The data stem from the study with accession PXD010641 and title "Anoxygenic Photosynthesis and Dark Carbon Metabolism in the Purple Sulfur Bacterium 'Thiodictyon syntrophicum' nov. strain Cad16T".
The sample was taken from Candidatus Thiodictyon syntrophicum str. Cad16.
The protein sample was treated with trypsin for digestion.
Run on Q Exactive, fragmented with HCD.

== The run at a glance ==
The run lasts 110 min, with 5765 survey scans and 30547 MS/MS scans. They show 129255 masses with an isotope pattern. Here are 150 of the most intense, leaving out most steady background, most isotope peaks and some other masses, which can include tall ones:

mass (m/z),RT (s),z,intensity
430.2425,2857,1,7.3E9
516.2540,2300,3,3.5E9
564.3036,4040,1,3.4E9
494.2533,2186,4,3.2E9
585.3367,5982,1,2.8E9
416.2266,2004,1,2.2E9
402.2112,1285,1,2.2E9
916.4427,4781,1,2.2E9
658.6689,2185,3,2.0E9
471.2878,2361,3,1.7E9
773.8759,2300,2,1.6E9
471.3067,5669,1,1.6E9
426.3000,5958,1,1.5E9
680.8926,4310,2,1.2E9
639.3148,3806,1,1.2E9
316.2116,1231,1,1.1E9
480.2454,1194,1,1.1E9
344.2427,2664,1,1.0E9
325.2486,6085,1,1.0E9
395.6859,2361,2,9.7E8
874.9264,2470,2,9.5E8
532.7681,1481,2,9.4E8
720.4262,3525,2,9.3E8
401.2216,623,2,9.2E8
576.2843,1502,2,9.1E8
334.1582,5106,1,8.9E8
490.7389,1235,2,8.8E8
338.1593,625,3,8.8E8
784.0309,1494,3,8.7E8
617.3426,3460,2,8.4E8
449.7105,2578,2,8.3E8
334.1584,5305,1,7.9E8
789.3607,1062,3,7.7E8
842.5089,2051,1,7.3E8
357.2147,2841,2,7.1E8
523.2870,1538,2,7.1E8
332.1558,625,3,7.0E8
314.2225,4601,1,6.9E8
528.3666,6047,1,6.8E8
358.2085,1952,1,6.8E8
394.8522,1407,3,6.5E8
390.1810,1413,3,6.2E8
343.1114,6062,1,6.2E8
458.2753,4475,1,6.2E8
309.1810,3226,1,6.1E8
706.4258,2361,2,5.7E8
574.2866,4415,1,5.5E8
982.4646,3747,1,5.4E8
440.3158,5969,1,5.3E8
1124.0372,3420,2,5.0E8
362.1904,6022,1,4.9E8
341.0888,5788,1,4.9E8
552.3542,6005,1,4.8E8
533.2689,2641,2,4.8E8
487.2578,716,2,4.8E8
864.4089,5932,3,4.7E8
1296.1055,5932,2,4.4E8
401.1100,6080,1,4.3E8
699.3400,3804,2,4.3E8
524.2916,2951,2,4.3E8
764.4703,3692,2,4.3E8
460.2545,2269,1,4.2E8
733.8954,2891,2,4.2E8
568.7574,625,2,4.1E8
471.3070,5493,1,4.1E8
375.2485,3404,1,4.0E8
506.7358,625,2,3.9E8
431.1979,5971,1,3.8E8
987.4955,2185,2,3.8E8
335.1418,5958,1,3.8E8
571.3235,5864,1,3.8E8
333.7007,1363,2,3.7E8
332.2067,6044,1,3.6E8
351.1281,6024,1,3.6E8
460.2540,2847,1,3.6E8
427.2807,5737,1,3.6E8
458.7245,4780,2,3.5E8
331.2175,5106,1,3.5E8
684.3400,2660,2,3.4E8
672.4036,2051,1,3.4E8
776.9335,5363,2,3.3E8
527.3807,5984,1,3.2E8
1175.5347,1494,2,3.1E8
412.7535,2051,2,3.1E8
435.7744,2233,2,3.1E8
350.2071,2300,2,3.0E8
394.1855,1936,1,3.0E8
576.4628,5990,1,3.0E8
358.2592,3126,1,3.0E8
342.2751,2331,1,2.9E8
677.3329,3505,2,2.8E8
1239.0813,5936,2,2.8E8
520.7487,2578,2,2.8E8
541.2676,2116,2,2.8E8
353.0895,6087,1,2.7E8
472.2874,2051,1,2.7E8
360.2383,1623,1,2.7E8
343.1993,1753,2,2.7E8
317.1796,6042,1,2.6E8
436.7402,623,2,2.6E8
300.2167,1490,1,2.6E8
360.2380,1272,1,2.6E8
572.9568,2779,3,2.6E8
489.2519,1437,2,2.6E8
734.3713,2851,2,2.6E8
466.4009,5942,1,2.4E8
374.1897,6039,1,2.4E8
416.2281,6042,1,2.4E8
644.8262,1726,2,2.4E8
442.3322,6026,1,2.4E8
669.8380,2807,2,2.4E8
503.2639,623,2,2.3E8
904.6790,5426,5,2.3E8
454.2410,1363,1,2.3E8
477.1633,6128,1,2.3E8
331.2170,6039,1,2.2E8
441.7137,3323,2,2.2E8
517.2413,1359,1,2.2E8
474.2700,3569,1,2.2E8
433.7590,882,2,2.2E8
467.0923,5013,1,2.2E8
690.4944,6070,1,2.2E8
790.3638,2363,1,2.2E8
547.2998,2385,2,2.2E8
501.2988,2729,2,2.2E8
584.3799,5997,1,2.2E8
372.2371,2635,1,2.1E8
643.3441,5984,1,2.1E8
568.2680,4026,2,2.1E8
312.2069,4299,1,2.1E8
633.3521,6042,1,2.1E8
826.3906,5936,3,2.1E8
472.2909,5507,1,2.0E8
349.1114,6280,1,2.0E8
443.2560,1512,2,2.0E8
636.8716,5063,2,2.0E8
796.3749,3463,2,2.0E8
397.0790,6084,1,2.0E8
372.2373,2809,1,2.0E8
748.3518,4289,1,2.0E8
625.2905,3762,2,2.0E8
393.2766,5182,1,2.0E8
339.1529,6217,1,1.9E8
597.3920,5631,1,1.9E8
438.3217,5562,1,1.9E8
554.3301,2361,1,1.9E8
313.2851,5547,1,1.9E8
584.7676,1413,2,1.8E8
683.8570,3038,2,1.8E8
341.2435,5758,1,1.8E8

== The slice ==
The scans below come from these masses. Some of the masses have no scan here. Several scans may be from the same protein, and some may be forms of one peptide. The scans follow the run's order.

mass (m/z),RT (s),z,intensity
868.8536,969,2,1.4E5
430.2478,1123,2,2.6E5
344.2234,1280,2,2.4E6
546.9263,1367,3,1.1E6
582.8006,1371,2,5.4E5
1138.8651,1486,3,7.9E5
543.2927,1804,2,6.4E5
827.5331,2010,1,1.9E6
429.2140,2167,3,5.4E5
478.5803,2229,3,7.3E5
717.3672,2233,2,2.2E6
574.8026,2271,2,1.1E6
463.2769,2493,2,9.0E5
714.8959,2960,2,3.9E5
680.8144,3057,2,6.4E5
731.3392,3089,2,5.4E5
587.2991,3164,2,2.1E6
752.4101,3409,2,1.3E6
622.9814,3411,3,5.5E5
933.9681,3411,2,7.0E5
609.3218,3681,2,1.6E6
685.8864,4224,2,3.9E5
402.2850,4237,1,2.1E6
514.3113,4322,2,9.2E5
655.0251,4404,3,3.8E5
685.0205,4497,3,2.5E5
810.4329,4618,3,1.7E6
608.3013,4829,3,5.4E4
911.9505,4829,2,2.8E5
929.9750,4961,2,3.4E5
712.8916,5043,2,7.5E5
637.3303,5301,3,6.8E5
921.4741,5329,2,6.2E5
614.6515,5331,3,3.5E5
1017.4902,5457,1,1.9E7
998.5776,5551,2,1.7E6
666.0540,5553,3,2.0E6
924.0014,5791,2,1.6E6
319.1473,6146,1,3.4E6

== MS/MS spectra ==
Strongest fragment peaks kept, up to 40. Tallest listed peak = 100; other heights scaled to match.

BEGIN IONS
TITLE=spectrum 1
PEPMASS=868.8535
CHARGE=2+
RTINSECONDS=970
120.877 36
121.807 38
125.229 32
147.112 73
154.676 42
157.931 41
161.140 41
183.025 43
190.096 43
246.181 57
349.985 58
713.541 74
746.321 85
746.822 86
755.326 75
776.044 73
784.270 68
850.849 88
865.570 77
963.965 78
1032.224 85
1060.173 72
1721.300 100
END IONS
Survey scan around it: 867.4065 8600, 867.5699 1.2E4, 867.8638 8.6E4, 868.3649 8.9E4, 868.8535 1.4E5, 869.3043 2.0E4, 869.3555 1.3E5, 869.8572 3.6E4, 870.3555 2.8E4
Fragment annotation: none made
Ranked matches: no peptide assigned

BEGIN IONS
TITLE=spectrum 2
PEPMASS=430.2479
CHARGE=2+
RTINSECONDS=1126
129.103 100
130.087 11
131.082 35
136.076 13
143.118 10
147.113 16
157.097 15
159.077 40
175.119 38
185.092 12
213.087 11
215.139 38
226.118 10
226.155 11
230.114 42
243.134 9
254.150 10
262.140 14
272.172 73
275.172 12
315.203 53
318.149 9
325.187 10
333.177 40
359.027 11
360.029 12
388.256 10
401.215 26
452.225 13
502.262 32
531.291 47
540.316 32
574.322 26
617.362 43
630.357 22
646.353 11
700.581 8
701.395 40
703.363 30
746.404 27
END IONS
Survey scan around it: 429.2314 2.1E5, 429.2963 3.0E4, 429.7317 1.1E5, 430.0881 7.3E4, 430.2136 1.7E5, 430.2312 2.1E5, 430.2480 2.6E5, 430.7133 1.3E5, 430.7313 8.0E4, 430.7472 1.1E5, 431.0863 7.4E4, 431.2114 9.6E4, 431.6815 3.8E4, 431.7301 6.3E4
Fragment annotation:
ion	m/z
y1-H2O	129.103
y6	617.362
a2	215.139
y7	746.404
y1	147.113
y3	275.172
y1-NH3	130.087
y4	388.256
b2	243.134
Ranked matches:
#1 IETQLAGK (0.85)
Protein: Phosphate acyltransferase (plsX, A0A2K8UH09, Candidatus Thiodictyon)

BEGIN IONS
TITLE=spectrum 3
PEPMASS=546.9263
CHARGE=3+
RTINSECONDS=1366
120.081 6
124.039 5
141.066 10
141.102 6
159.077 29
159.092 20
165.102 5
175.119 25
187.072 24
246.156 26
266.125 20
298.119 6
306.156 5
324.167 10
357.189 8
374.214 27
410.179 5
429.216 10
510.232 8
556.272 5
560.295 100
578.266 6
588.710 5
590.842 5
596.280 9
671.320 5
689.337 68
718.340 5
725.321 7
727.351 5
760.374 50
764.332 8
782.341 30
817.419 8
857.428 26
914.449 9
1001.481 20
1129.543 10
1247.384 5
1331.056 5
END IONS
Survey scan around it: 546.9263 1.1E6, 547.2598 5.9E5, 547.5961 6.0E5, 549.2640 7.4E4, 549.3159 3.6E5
Fragment annotation:
ion	m/z
y4	560.295
y5	689.337
y6	760.374
b8	782.341
a2	159.077
y3	374.214
y7	857.428
y2	246.156
y1	175.119
b2	187.072
y9	1001.481
imm. W	159.092
internal-HQ	266.125
internal-SVH	324.167
y7(2+)	429.216
y10	1129.543
y8	914.449
b5	510.232
b8-H2O	764.332
y3-NH3	357.189
b7	725.321
y13-NH3(2+)	718.340
internal-HQSG	410.179
y5-H2O	671.320
internal-SVH-H2O	306.156
y10-H2O(2+)	556.272
Ranked matches:
#1 GESVHQSGPAEWQAR (0.99)
Protein: Fumarate hydratase class I (THSYN_24360, A0A2K8UDV4, Candidatus Thiodictyon)

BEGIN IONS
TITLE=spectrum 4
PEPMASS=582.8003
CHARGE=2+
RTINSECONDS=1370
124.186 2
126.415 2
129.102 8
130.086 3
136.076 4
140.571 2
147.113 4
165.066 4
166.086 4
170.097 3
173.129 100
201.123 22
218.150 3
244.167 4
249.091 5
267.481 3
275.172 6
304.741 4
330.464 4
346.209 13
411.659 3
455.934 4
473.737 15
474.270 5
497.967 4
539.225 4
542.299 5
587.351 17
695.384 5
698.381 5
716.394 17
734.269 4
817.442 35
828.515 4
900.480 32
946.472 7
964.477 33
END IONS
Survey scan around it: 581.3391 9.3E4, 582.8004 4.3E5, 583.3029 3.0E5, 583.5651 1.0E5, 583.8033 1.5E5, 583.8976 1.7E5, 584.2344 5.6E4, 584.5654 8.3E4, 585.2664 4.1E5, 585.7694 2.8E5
Fragment annotation:
ion	m/z
a2	173.129
y8	817.442
y9	964.477
y9-CH4SO	900.480
b2	201.123
y6	587.351
y7	716.394
y9-H2O(2+)	473.737
y4	346.209
y1-H2O	129.102
y9-H2O	946.472
y3	275.172
y7-H2O	698.381
internal-M[Oxidation]T	249.091
y5	474.270
y1	147.113
y2	218.150
y1-NH3	130.086
Ranked matches:
#1 TVM[Oxidation]TELQAGAK (0.99)
Protein: Large ribosomal subunit protein uL29 (rpmC, A0A2K8UDJ5, Candidatus Thiodictyon)

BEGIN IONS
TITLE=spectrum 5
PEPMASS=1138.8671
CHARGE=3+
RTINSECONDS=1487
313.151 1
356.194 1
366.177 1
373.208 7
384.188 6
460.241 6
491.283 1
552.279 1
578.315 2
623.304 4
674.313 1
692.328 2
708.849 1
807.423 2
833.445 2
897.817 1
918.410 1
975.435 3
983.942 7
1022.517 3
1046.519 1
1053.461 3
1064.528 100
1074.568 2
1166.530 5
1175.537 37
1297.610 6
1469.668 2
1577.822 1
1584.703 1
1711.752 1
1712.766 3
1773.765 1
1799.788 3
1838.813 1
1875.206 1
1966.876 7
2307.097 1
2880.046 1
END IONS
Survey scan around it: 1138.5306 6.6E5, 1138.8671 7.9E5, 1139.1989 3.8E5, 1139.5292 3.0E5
Fragment annotation: none made
Ranked matches: no confident match

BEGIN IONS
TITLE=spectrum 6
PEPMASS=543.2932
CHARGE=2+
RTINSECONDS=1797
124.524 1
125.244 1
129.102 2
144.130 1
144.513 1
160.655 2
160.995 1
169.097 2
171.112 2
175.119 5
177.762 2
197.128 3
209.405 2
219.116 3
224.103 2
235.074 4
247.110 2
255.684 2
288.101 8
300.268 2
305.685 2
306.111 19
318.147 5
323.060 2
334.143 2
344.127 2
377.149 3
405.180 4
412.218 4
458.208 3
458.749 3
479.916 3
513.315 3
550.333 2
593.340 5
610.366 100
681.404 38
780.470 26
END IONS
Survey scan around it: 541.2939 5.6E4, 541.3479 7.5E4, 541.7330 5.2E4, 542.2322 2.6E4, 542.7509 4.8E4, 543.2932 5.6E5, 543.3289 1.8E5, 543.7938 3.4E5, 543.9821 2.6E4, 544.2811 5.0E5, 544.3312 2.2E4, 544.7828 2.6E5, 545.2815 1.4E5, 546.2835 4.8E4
Fragment annotation:
ion	m/z
y6	610.366
y7	681.404
y8	780.470
b3	306.111
b3-H2O	288.101
internal-M[Oxidation]VA	318.147
y6-NH3	593.340
y1	175.119
b5-CH4SO	412.218
b4	405.180
internal-SM[Oxidation]	235.074
internal-M[Oxidation]V-CO	219.116
b5-H2O	458.208
y5	513.315
internal-SM[Oxidation]V	334.143
y6(2+)	305.685
internal-M[Oxidation]V	247.110
internal-VA	171.112
internal-AP	169.097
Ranked matches:
#1 ASM[Oxidation]VAPPIGAR (0.99)
Protein: Fumarate hydratase class I (THSYN_24360, A0A2K8UDV4, Candidatus Thiodictyon)

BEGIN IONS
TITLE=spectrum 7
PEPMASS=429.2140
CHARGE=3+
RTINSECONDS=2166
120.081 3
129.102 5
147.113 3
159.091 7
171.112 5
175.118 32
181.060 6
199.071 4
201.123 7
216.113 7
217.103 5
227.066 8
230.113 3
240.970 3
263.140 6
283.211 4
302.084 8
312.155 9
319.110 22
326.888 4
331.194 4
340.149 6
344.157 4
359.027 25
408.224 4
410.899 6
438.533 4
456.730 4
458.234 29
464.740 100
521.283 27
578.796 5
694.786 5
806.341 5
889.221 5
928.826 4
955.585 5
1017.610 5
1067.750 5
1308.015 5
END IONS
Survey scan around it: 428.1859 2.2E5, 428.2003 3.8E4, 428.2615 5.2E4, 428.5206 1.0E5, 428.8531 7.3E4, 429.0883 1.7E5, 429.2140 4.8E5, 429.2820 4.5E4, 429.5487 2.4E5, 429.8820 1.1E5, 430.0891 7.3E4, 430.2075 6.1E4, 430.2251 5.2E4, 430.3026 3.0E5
Fragment annotation:
ion	m/z
y8(2+)	464.740
y1	175.118
y4	458.234
y9(2+)	521.283
b2-H2O	227.066
imm. W	159.091
b3-H2O	340.149
y10(2+)	578.796
y3-NH3	344.157
Ranked matches:
#1 EDIAGWRPGER (0.99)
Protein: Fumarate hydratase class I (THSYN_24360, A0A2K8UDV4, Candidatus Thiodictyon)

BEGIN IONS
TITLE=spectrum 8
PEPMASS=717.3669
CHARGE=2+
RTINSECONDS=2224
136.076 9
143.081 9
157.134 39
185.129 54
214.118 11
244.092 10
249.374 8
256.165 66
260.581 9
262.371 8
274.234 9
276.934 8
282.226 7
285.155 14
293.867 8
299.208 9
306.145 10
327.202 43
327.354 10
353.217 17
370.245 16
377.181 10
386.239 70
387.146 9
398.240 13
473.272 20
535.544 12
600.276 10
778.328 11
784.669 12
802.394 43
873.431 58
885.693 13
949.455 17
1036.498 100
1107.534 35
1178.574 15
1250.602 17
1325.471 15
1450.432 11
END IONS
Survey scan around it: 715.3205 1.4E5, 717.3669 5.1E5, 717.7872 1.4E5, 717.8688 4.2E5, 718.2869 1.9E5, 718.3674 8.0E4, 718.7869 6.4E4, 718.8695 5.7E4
Fragment annotation:
ion	m/z
y10	1036.498
y4	386.239
b3	256.165
y9	873.431
b2	185.129
b4	327.202
y8	802.394
a2	157.134
y11	1107.534
y5	473.272
a5	370.245
y12	1178.574
b5	398.240
internal-AAA	214.118
internal-AAY	306.145
internal-AAAY	377.181
a4	299.208
imm. Y	136.076
internal-AA	143.081
Ranked matches:
#1 ALAAAYAAEESPAAK (0.99)
Protein: Fumarate hydratase class I (THSYN_24360, A0A2K8UDV4, Candidatus Thiodictyon)

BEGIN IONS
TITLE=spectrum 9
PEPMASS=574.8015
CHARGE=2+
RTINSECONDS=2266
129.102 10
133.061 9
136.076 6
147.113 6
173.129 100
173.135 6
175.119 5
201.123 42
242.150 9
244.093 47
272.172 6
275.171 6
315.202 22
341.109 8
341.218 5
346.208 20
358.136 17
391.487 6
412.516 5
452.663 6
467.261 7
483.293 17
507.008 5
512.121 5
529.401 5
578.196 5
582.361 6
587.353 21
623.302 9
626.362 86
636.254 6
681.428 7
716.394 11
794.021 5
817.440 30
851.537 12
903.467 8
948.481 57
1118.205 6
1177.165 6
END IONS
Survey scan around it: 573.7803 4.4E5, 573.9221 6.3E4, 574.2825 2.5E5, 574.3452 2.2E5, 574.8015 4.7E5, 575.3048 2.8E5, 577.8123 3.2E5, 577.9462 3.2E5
Relative to scan 4, this peptide measures about 16.00 Da lighter. Recurring here: scan 4's b2, y1, y3, y4, y6, y7 and y8. Moved by the same mass: scan 4's y9 to 948.481.
Fragment annotation:
ion	m/z
a2	173.129
y9	948.481
b2	201.123
y8	817.440
y6	587.353
y4	346.208
y7	716.394
y1-H2O	129.102
internal-LQ	242.150
y3	275.171
y1	147.113
Ranked matches:
#1 TVMTELQAGAK (0.99)
Protein: Large ribosomal subunit protein uL29 (rpmC, A0A2K8UDJ5, Candidatus Thiodictyon)

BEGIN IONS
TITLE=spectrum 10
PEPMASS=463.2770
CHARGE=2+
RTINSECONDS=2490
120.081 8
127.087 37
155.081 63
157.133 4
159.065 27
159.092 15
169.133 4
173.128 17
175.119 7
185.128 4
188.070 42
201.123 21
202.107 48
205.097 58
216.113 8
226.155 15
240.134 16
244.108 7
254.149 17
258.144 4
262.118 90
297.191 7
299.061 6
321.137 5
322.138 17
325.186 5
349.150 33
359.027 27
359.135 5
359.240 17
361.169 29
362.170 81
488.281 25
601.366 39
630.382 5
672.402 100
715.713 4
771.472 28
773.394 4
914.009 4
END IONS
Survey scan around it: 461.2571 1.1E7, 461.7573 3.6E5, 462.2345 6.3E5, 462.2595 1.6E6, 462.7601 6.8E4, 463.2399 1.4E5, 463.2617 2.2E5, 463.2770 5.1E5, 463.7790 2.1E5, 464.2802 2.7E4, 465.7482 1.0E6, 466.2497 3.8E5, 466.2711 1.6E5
Fragment annotation:
ion	m/z
y6	672.402
b2	155.081
y5	601.366
a2	127.087
y7	771.472
y4	488.281
y3	359.240
b3	254.149
a3	226.155
a4	297.191
y1	175.119
b4	325.186
Ranked matches:
#1 GPVAIEAIR (0.99)
Protein: Fumarate hydratase class I (THSYN_24360, A0A2K8UDV4, Candidatus Thiodictyon)

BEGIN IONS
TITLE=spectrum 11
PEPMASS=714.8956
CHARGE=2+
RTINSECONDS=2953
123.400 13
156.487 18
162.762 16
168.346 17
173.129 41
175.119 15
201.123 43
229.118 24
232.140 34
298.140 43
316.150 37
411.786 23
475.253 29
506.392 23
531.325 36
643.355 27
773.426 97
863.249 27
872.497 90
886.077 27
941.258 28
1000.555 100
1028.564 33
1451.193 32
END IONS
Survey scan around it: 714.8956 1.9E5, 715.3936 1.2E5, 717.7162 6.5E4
Fragment annotation:
ion	m/z
y9	1000.555
y7	773.426
y8	872.497
b3-H2O	298.140
a2	201.123
b3	316.150
y5	531.325
y2	232.140
b2	229.118
y1	175.119
Ranked matches:
#1 VESIQVNQSLVGR (0.99)
Protein: YdbS-like PH domain-containing protein (THSYN_14875, A0A2K8U972, Candidatus Thiodictyon)

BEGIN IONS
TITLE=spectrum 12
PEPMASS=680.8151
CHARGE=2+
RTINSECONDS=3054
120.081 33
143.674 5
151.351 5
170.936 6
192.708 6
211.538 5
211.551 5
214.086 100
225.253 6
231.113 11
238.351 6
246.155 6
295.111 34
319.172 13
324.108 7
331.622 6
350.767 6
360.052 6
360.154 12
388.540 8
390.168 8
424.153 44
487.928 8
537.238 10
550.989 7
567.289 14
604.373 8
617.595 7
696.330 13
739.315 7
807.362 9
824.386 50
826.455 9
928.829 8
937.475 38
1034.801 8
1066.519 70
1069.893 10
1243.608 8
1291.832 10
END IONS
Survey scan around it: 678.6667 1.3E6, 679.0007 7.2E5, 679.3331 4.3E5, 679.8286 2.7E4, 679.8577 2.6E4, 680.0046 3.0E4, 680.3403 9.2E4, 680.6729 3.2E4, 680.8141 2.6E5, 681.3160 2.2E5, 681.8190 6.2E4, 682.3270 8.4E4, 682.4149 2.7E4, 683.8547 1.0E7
Fragment annotation:
ion	m/z
y9	1066.519
y7	824.386
b3	424.153
y8	937.475
b2	295.111
imm. F	120.081
y5	567.289
y3	319.172
y6	696.330
b3-CH4SO	360.154
b2-CH4SO	231.113
b4	537.238
y7-NH3	807.362
internal-M[Oxidation]EL	390.168
Ranked matches:
#1 FM[Oxidation]ELQETFGSR (0.99)
Protein: YdbS-like PH domain-containing protein (THSYN_14875, A0A2K8U972, Candidatus Thiodictyon)

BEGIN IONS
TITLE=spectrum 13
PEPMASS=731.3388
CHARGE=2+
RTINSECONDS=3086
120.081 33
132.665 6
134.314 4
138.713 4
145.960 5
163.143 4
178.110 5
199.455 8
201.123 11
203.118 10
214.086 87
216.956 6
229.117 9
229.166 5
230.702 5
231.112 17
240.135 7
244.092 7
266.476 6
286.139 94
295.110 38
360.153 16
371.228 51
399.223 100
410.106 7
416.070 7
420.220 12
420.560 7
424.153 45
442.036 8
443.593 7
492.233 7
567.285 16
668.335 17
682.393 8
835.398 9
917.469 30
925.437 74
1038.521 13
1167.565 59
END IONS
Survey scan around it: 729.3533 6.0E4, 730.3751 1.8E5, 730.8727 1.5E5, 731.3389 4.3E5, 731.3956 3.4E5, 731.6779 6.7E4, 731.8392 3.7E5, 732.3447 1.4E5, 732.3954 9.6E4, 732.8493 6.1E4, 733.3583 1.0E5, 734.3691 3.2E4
Compared with scan 12, the neutral mass is about 101.05 Da heavier. The peaks in common include that scan's b2 and b3. Moved by the same mass: scan 12's y3 to 420.220 (y4 here), y5 to 668.335 (y6 here), y7 to 925.437 (y8 here), y8 to 1038.521 (y9 here), y9 to 1167.565 (y10 here).
Fragment annotation:
ion	m/z
y8	925.437
y10	1167.565
b3	424.153
b2	295.110
imm. F	120.081
b2-CH4SO	231.112
y6	668.335
b3-CH4SO	360.153
y5	567.285
y9	1038.521
y4	420.220
Ranked matches:
#1 FM[Oxidation]ELQETFGSRT (0.99)
Protein: YdbS-like PH domain-containing protein (THSYN_14875, A0A2K8U972, Candidatus Thiodictyon)

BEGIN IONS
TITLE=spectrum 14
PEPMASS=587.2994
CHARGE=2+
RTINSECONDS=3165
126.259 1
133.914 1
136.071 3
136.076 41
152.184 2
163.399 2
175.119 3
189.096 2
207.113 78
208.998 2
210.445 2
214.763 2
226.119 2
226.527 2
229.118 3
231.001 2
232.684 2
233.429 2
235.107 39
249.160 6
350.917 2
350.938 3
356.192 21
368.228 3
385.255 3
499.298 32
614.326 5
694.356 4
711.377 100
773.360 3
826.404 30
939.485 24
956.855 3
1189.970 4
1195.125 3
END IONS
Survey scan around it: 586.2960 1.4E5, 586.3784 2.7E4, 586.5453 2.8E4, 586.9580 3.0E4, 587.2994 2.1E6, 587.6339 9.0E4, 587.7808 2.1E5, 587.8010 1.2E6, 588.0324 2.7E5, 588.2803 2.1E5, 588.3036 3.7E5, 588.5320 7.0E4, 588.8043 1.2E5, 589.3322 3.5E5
Fragment annotation:
ion	m/z
y6	711.377
a2	207.113
imm. Y	136.076
b2	235.107
y4	499.298
y7	826.404
y8	939.485
y6(2+)	356.192
y5	614.326
y6-NH3	694.356
y3-NH3	368.228
y3	385.255
internal-LD	229.118
y1	175.119
Ranked matches:
#1 AYLDPDNPLR (0.99)
Protein: Fumarate hydratase class I (THSYN_24360, A0A2K8UDV4, Candidatus Thiodictyon)

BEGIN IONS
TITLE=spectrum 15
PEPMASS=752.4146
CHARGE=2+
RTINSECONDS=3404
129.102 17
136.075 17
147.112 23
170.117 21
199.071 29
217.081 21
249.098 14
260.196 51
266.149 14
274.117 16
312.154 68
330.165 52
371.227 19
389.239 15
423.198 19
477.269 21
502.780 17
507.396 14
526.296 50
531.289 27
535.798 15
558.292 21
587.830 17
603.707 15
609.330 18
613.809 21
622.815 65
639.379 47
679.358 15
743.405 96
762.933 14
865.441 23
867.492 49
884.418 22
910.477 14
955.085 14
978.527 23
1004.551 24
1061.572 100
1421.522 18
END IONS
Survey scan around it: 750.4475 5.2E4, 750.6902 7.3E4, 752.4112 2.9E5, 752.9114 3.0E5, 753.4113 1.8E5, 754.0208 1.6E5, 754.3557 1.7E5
Fragment annotation:
ion	m/z
y9	1061.572
precursor-H2O(2+)	743.405
b3-H2O	312.154
b11(2+)	622.815
b3	330.165
y2	260.196
y4	526.296
y7	867.492
y5	639.379
b2-H2O	199.071
y9(2+)	531.289
y8	1004.551
b9	978.527
b8	865.441
y1	147.112
b10(2+)	558.292
b2	217.081
b11-H2O(2+)	613.809
y3-H2O	371.227
internal-GHID	423.198
y1-H2O	129.102
y8(2+)	502.780
y10(2+)	587.830
b12(2+)	679.358
y3	389.239
Ranked matches:
#1 ESLLGHIDIHELK (0.99)
Protein: Fumarate hydratase class I (THSYN_24360, A0A2K8UDV4, Candidatus Thiodictyon)

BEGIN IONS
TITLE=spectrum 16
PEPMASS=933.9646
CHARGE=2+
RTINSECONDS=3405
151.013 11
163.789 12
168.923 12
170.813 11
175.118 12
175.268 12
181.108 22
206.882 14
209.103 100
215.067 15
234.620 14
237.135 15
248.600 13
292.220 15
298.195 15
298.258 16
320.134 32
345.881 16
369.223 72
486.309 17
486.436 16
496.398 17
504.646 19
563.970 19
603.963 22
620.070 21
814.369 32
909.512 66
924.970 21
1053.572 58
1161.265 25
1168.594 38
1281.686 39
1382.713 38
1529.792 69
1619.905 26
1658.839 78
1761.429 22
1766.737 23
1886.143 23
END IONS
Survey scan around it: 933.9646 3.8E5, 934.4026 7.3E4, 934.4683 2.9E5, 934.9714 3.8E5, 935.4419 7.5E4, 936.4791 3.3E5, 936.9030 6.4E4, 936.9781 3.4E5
Fragment annotation:
ion	m/z
b2	209.103
y16	1658.839
y3	369.223
y15	1529.792
y9	909.512
y11	1053.572
y13	1281.686
y14	1382.713
y12	1168.594
b7	814.369
b3-H2O	320.134
a2	181.108
precursor-H2O(2+)	924.970
y1	175.118
Ranked matches:
#1 HAEFTLDGSGPATLTPPR (0.90)
Protein: Fumarate hydratase class I (THSYN_24360, A0A2K8UDV4, Candidatus Thiodictyon)

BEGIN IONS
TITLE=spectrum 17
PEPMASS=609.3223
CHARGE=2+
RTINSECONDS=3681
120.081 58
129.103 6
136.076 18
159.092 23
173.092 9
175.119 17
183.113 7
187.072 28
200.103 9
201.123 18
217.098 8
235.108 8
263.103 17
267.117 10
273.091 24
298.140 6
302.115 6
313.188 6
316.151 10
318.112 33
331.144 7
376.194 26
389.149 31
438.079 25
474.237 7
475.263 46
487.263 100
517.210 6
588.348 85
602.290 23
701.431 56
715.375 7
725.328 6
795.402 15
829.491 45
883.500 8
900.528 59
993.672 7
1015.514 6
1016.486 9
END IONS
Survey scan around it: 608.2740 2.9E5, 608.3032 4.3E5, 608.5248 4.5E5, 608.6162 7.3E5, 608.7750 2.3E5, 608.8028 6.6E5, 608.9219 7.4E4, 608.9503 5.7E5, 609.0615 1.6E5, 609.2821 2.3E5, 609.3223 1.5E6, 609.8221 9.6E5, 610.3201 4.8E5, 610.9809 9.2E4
Fragment annotation:
ion	m/z
y5	588.348
y8	900.528
y6	701.431
y4	475.263
y7	829.491
b3	318.112
b4	389.149
b2	187.072
y3	376.194
y1	175.119
internal-AQ	200.103
y8-NH3	883.500
internal-MAQ	331.144
internal-AQI	313.188
b5	517.210
Ranked matches:
#1 DAMAQILVNSR (0.99)
Protein: Fumarate hydratase class I (THSYN_24360, A0A2K8UDV4, Candidatus Thiodictyon)

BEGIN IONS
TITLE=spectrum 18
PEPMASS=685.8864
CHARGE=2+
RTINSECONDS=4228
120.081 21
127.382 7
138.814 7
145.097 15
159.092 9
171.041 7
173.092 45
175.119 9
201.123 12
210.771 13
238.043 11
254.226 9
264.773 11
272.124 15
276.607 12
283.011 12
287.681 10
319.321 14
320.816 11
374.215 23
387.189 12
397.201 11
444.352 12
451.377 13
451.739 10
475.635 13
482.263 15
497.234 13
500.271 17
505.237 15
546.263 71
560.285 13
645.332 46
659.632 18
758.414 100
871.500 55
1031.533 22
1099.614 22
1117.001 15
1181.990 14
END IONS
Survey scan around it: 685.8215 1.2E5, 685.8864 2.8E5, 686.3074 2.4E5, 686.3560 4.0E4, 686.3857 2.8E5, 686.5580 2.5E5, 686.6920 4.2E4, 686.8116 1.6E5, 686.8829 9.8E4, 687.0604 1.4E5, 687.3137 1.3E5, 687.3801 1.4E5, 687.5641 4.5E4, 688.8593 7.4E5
Fragment annotation:
ion	m/z
y7	758.414
y5	546.263
y8	871.500
y6	645.332
b2	173.092
y3	374.215
y10	1099.614
b5	500.271
a2	145.097
b5-H2O	482.263
internal-VGD	272.124
b4	387.189
y1	175.119
Ranked matches:
#1 TAVDLILVGDQAR (0.99)
Protein: Phosphate acyltransferase (plsX, A0A2K8UH09, Candidatus Thiodictyon)

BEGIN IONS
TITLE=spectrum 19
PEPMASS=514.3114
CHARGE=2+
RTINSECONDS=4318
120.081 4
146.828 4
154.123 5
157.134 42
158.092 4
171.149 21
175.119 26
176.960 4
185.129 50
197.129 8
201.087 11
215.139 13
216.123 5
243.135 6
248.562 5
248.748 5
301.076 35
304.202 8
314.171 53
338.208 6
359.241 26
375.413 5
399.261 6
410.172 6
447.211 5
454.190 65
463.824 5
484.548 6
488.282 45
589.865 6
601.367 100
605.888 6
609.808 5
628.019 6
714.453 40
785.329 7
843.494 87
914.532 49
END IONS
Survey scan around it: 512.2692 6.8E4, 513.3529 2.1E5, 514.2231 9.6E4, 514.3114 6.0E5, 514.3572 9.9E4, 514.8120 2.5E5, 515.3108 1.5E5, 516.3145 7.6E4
Fragment annotation:
ion	m/z
y5	601.367
y7	843.494
b3	314.171
b2	185.129
y8	914.532
y4	488.282
a2	157.134
y6	714.453
y1	175.119
y3	359.241
internal-EI-CO	215.139
internal-AE	201.087
internal-EI	243.135
y1-NH3	158.092
Ranked matches:
#1 LAEILEALR (0.99)
Protein: HupH hydrogenase expression protein C-terminal domain-containing protein (THSYN_01370, A0A2K8U2G5, Candidatus Thiodictyon)

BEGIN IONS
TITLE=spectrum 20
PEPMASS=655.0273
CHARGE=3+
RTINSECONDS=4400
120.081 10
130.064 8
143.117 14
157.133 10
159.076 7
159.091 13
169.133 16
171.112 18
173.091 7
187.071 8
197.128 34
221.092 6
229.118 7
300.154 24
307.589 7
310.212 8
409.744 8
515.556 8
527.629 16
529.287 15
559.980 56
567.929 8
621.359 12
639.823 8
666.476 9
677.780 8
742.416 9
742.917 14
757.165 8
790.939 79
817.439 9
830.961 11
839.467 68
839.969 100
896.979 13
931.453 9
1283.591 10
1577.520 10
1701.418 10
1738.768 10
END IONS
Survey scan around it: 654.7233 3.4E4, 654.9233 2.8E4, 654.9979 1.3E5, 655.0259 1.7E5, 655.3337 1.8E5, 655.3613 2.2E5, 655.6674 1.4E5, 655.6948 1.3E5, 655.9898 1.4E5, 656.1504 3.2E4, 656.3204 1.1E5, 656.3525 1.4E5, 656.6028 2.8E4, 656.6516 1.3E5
Fragment annotation:
ion	m/z
y15(2+)+i	839.969
y14(2+)	790.939
y15(2+)	839.467
y15(3+)	559.980
b2	171.112
y9(2+)	529.287
a2	143.117
y13(2+)+i	742.917
y16(2+)	896.979
internal-PPVVLD	621.359
y13(2+)	742.416
Ranked matches:
#1 VADPPVVLDLSSLDRPNR (0.90)
Protein: HupH hydrogenase expression protein C-terminal domain-containing protein (THSYN_01370, A0A2K8U2G5, Candidatus Thiodictyon)

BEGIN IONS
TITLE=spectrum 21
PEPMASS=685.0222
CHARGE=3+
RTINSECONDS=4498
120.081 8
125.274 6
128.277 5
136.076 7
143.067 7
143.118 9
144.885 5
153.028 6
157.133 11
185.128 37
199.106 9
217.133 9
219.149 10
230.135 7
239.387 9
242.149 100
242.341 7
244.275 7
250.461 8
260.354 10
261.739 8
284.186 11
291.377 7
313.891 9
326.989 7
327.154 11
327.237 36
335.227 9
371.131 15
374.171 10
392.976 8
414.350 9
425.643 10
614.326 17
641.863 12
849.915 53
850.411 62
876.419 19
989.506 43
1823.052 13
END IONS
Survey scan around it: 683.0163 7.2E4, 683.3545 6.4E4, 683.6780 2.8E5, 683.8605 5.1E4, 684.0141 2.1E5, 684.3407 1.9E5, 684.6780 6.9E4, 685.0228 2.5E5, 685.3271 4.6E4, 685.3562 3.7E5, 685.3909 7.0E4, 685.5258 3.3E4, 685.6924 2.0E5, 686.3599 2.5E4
Fragment annotation:
ion	m/z
b3	242.149
y15(2+)+i	850.411
y15(2+)	849.915
y9	989.506
b2	185.128
y8	876.419
y6	614.326
a2	157.133
internal-PFE	374.171
imm. F	120.081
Ranked matches:
#1 LAGLPFEQAHIFDSSPAPR (0.90)
Protein: Glutathione S-transferase (THSYN_29170, A0A2K8UHE7, Candidatus Thiodictyon)

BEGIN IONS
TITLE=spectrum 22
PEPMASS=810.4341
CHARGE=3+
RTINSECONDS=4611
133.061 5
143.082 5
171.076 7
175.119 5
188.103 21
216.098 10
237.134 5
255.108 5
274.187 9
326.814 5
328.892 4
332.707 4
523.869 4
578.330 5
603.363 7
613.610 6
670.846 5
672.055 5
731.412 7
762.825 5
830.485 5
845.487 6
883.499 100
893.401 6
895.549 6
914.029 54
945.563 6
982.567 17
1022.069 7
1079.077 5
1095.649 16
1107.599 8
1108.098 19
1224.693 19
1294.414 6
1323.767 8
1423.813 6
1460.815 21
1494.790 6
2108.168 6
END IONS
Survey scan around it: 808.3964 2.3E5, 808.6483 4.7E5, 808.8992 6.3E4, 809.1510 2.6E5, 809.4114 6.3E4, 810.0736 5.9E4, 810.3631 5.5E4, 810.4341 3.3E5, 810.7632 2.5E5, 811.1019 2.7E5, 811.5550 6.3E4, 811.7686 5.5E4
Fragment annotation:
ion	m/z
y8	883.499
y17(2+)	914.029
a2	188.103
y13	1460.815
y11	1224.693
y21(2+)+i	1108.098
y9	982.567
y10	1095.649
b2	216.098
y2	274.187
y21(2+)	1107.599
y12	1323.767
internal-PAVVHV	603.363
b3-H2O	255.108
y20(2+)	1079.077
y1	175.119
internal-VH	237.134
Ranked matches:
#1 NTGDNTPAVVHVELVPGNLVEVR (0.99)
Protein: Fumarate hydratase class I (THSYN_24360, A0A2K8UDV4, Candidatus Thiodictyon)

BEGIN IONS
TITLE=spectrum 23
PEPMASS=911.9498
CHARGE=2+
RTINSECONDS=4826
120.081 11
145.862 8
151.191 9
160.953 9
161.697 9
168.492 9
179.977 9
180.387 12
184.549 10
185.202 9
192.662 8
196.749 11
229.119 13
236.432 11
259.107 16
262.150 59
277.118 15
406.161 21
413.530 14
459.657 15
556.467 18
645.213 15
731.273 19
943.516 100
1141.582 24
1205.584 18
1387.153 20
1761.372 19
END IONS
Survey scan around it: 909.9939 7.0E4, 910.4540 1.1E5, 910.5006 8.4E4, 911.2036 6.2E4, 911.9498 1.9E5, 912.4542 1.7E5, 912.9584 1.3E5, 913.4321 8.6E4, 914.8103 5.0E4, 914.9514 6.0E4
Fragment annotation:
ion	m/z
y9	943.516
y2	262.150
y11-CH4SO	1141.582
b3	406.161
y11	1205.584
b2-H2O	259.107
b2	277.118
internal-EV	229.119
imm. F	120.081
Ranked matches:
#1 EFEVLDM[Oxidation]PVTVAVDSR (0.90)
Protein: Fumarate hydratase class I (THSYN_24360, A0A2K8UDV4, Candidatus Thiodictyon)

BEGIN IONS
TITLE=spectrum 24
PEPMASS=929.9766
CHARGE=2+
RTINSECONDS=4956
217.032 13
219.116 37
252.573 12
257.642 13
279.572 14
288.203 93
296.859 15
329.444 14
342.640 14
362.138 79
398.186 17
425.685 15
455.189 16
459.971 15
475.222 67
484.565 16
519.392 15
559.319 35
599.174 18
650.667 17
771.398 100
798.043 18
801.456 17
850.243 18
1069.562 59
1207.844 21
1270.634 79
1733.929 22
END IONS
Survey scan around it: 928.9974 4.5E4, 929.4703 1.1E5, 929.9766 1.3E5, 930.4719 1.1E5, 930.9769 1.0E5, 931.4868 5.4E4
Fragment annotation:
ion	m/z
y7	771.398
y2	288.203
y13	1270.634
b3	362.138
b4	475.222
y11	1069.562
a2	219.116
y5	559.319
Ranked matches:
#1 M[Oxidation]VDLLNSGAGLPDGVDLR selected as M+1 (0.90)
Protein: Fumarate hydratase class I (THSYN_24360, A0A2K8UDV4, Candidatus Thiodictyon)

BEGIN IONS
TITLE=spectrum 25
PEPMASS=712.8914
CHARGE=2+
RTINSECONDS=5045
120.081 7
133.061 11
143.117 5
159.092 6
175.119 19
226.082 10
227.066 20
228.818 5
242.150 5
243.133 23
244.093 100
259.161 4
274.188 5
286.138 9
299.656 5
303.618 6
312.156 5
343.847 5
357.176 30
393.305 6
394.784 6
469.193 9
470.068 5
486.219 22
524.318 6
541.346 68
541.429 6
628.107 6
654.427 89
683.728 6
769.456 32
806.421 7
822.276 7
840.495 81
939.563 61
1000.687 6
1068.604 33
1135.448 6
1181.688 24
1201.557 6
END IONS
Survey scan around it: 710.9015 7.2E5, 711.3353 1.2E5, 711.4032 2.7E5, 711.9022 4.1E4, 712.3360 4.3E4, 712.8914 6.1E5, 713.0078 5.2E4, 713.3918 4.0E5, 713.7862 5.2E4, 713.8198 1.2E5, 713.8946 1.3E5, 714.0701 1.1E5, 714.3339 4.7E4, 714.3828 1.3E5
Fragment annotation:
ion	m/z
b2	244.093
y6	654.427
y8	840.495
y5	541.346
y9	939.563
y10	1068.604
y7	769.456
b3	357.176
y11	1181.688
internal-LE	243.133
b4	486.219
b2-NH3	227.066
y1	175.119
b2-H2O	226.082
b4-NH3	469.193
internal-VAD	286.138
y5-NH3	524.318
internal-QL	242.150
y2	274.188
Ranked matches:
#1 DQLEVADLPGLVR (0.99)
Protein: HupH hydrogenase expression protein C-terminal domain-containing protein (THSYN_01370, A0A2K8U2G5, Candidatus Thiodictyon)

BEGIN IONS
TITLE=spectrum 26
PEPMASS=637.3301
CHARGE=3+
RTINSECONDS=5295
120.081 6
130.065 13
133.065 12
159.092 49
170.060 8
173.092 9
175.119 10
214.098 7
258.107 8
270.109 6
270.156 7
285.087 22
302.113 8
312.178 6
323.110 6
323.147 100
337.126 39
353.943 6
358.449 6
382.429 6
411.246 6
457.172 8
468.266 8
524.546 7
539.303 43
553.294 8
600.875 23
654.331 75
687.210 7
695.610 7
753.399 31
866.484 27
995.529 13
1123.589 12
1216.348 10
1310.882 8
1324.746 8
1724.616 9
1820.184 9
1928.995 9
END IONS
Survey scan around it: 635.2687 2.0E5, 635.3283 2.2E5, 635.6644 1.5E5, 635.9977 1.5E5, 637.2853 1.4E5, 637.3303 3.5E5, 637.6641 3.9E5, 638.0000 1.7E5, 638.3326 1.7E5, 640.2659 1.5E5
Fragment annotation:
ion	m/z
y6	654.331
imm. W	159.092
y5	539.303
y7	753.399
y8	866.484
y9	995.529
y10	1123.589
y1	175.119
internal-TA	173.092
y10-H2O(2+)	553.294
b2	302.113
internal-QE	258.107
y4	468.266
y5(2+)	270.156
y2	312.178
y3	411.246
Ranked matches:
#1 WDTALSIQELVDAGVHR (0.99)
Protein: Fumarate hydratase class I (THSYN_24360, A0A2K8UDV4, Candidatus Thiodictyon)

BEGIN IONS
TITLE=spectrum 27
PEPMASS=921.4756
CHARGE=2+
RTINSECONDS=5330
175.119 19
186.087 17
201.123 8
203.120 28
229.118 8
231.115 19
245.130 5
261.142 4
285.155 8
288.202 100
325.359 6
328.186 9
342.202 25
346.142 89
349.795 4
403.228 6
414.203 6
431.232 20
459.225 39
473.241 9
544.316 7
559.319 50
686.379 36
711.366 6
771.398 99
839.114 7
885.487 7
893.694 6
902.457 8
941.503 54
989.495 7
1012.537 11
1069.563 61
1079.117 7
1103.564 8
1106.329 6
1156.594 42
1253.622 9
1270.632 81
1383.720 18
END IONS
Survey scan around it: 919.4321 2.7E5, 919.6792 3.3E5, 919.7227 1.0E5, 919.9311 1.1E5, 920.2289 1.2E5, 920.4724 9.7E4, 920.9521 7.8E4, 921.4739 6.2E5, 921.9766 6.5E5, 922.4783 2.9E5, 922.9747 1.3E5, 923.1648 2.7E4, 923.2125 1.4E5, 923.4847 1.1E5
Fragment annotation:
ion	m/z
y2	288.202
y7	771.398
b3	346.142
y13	1270.632
y11	1069.563
y9	941.503
y5	559.319
y12	1156.594
b4	459.225
a2	203.120
internal-DLL	342.202
a4	431.232
b2	231.115
y1	175.119
y14	1383.720
internal-GAG	186.087
y10	1012.537
internal-VDL	328.186
internal-DL	229.118
internal-DL-CO	201.123
y3	403.228
Ranked matches:
#1 MVDLLNSGAGLPDGVDLR (0.99)
Protein: Fumarate hydratase class I (THSYN_24360, A0A2K8UDV4, Candidatus Thiodictyon)

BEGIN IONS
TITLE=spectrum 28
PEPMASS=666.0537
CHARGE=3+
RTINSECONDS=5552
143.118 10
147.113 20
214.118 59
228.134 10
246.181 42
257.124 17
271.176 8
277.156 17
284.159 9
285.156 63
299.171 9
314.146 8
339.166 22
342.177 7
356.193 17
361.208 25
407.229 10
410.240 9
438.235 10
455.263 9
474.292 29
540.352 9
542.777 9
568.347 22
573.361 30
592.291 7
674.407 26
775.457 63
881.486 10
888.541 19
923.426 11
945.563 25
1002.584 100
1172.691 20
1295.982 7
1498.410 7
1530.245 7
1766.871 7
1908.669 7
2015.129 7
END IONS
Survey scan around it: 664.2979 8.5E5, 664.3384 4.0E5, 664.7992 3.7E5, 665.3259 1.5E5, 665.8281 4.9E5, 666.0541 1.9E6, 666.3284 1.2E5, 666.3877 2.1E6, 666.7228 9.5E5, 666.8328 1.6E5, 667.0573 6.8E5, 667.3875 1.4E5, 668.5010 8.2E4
Fragment annotation:
ion	m/z
y10	1002.584
y7	775.457
b3	285.156
b2	214.118
y2	246.181
y5	573.361
y4	474.292
y6	674.407
y3	361.208
y9	945.563
b6	568.347
y12	1172.691
y1	147.113
y8	888.541
internal-NALG	356.193
internal-GAQ	257.124
b5-NH3	438.235
internal-GIG	228.134
b10	881.486
internal-NAL	299.171
a6	540.352
b5	455.263
internal-GAQG	314.146
Ranked matches:
#1 VNALGIGAQGLGGLTTVLDVK (0.99)
Protein: Fumarate hydratase class I (THSYN_24360, A0A2K8UDV4, Candidatus Thiodictyon)

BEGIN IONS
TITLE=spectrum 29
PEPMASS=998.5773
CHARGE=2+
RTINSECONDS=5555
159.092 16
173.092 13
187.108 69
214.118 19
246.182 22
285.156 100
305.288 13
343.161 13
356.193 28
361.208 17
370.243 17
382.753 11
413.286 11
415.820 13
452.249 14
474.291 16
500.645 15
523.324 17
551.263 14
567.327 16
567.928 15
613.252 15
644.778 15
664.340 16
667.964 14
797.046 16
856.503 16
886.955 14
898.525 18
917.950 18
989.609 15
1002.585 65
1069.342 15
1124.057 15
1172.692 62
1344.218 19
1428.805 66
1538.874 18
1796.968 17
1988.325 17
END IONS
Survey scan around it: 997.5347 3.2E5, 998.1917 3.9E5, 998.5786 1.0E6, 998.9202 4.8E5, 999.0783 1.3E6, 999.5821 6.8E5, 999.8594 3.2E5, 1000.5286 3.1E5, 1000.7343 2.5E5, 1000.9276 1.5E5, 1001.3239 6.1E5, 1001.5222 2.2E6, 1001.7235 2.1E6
The same neutral mass as scan 28, in a different charge state and at about the same time. Recurring here: that scan's b2, b3, y2, y3, y4, y10 and y12.
Fragment annotation:
ion	m/z
b3	285.156
y15	1428.805
y10	1002.585
y12	1172.692
internal-NALG	356.193
y2	246.182
b2	214.118
y3	361.208
y18(2+)	856.503
y4	474.291
Ranked matches:
#1 VNALGIGAQGLGGLTTVLDVK (0.90)
Protein: Fumarate hydratase class I (THSYN_24360, A0A2K8UDV4, Candidatus Thiodictyon)

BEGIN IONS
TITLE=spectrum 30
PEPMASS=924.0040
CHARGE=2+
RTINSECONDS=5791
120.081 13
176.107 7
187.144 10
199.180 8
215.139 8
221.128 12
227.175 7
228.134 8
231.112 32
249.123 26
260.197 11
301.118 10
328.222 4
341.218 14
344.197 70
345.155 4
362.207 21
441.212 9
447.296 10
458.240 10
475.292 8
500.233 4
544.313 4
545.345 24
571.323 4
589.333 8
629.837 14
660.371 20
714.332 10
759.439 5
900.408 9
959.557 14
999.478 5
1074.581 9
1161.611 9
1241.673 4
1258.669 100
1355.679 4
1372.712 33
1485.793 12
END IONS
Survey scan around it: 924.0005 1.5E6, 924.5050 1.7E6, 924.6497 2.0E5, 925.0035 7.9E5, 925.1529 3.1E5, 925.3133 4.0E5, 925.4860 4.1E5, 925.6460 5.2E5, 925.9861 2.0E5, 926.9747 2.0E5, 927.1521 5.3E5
Fragment annotation:
ion	m/z
y11	1258.669
b3-H2O	344.197
y12	1372.712
b2-H2O	231.112
b2	249.123
y4	545.345
b3	362.207
y5	660.371
y8	959.557
y11(2+)	629.837
internal-ILN	341.218
imm. F	120.081
a2	221.128
y13	1485.793
y2	260.197
a4	447.296
internal-TI-CO	187.144
y10	1161.611
y9	1074.581
b4	475.292
internal-LN	228.134
internal-IL-CO	199.180
internal-TI	215.139
b5	589.333
internal-IL	227.175
y6	759.439
b5-H2O	571.323
internal-TIL	328.222
y12-NH3	1355.679
internal-PSDSL	500.233
Ranked matches:
#1 FTILNPSDSLVDWVLK (0.99)
Protein: Fumarate hydratase class I (THSYN_24360, A0A2K8UDV4, Candidatus Thiodictyon)

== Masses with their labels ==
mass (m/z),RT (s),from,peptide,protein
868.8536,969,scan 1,not assigned,-
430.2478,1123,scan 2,IETQLAGK,plsX
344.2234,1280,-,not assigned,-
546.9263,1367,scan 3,GESVHQSGPAEWQAR,Fumarate hydratase class I (A0A2K8UDV4)
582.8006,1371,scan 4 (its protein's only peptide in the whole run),TVM[Oxidation]TELQAGAK,rpmC (rests on one peptide)
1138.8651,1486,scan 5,not assigned,-
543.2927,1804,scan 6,ASM[Oxidation]VAPPIGAR,Fumarate hydratase class I (A0A2K8UDV4)
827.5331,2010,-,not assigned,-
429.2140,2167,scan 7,EDIAGWRPGER,Fumarate hydratase class I (A0A2K8UDV4)
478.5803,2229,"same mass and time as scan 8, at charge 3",ALAAAYAAEESPAAK,Fumarate hydratase class I (A0A2K8UDV4)
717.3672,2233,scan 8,ALAAAYAAEESPAAK,Fumarate hydratase class I (A0A2K8UDV4)
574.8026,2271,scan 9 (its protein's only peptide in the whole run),TVMTELQAGAK,rpmC (rests on one peptide)
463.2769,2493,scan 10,GPVAIEAIR,Fumarate hydratase class I (A0A2K8UDV4)
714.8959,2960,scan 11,VESIQVNQSLVGR,YdbS-like PH domain-containing protein (A0A2K8U972)
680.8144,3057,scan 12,FM[Oxidation]ELQETFGSR,YdbS-like PH domain-containing protein (A0A2K8U972)
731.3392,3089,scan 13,FM[Oxidation]ELQETFGSRT,YdbS-like PH domain-containing protein (A0A2K8U972)
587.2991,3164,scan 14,AYLDPDNPLR,Fumarate hydratase class I (A0A2K8UDV4)
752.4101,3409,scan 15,ESLLGHIDIHELK,Fumarate hydratase class I (A0A2K8UDV4)
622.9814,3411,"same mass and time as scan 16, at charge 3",HAEFTLDGSGPATLTPPR,Fumarate hydratase class I (A0A2K8UDV4)
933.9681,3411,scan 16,HAEFTLDGSGPATLTPPR,Fumarate hydratase class I (A0A2K8UDV4)
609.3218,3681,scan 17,DAMAQILVNSR,Fumarate hydratase class I (A0A2K8UDV4)
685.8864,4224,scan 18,TAVDLILVGDQAR,plsX
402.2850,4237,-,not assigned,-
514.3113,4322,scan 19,LAEILEALR,HupH hydrogenase expression protein C-terminal domain-containing protein (A0A2K8U2G5)
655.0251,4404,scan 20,VADPPVVLDLSSLDRPNR,HupH hydrogenase expression protein C-terminal domain-containing protein (A0A2K8U2G5)
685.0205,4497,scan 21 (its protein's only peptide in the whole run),LAGLPFEQAHIFDSSPAPR,Glutathione S-transferase (A0A2K8UHE7) (rests on one peptide)
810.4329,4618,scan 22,NTGDNTPAVVHVELVPGNLVEVR,Fumarate hydratase class I (A0A2K8UDV4)
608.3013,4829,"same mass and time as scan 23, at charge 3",EFEVLDM[Oxidation]PVTVAVDSR,Fumarate hydratase class I (A0A2K8UDV4)
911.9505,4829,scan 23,EFEVLDM[Oxidation]PVTVAVDSR,Fumarate hydratase class I (A0A2K8UDV4)
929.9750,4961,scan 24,M[Oxidation]VDLLNSGAGLPDGVDLR selected as M+1,Fumarate hydratase class I (A0A2K8UDV4)
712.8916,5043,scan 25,DQLEVADLPGLVR,HupH hydrogenase expression protein C-terminal domain-containing protein (A0A2K8U2G5)
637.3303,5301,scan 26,WDTALSIQELVDAGVHR,Fumarate hydratase class I (A0A2K8UDV4)
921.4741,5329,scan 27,MVDLLNSGAGLPDGVDLR,Fumarate hydratase class I (A0A2K8UDV4)
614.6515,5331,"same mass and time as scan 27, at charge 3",MVDLLNSGAGLPDGVDLR,Fumarate hydratase class I (A0A2K8UDV4)
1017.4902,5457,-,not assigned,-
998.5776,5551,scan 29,VNALGIGAQGLGGLTTVLDVK,Fumarate hydratase class I (A0A2K8UDV4)
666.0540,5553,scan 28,VNALGIGAQGLGGLTTVLDVK,Fumarate hydratase class I (A0A2K8UDV4)
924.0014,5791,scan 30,FTILNPSDSLVDWVLK,Fumarate hydratase class I (A0A2K8UDV4)
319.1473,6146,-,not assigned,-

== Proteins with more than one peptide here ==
- Scans 2 and 18: 2 peptides of Phosphate acyltransferase (plsX, A0A2K8UH09, Candidatus Thiodictyon). These scans cover residues 33-53 of its 356 residues.
- Scans 3, 6, 7, 8, 10, 14, 15, 16, 17, 22, 23, 24, 26, 27, 28, 29 and 30: 15 peptides of Fumarate hydratase class I (THSYN_24360, A0A2K8UDV4, Candidatus Thiodictyon). These scans cover residues 31-56, 84-121, 123-145, 159-174, 206-218, 237-257, 281-298, 324-334, 352-369, 421-429 and 468-498 of its 508 residues.
- Scans 11, 12 and 13: 3 peptides of YdbS-like PH domain-containing protein (THSYN_14875, A0A2K8U972, Candidatus Thiodictyon). These scans cover residues 85-97 and 129-140 of its 140 residues.
- Scans 19, 20 and 25: 3 peptides of HupH hydrogenase expression protein C-terminal domain-containing protein (THSYN_01370, A0A2K8U2G5, Candidatus Thiodictyon). These scans cover residues 70-87, 134-146 and 277-285 of its 285 residues.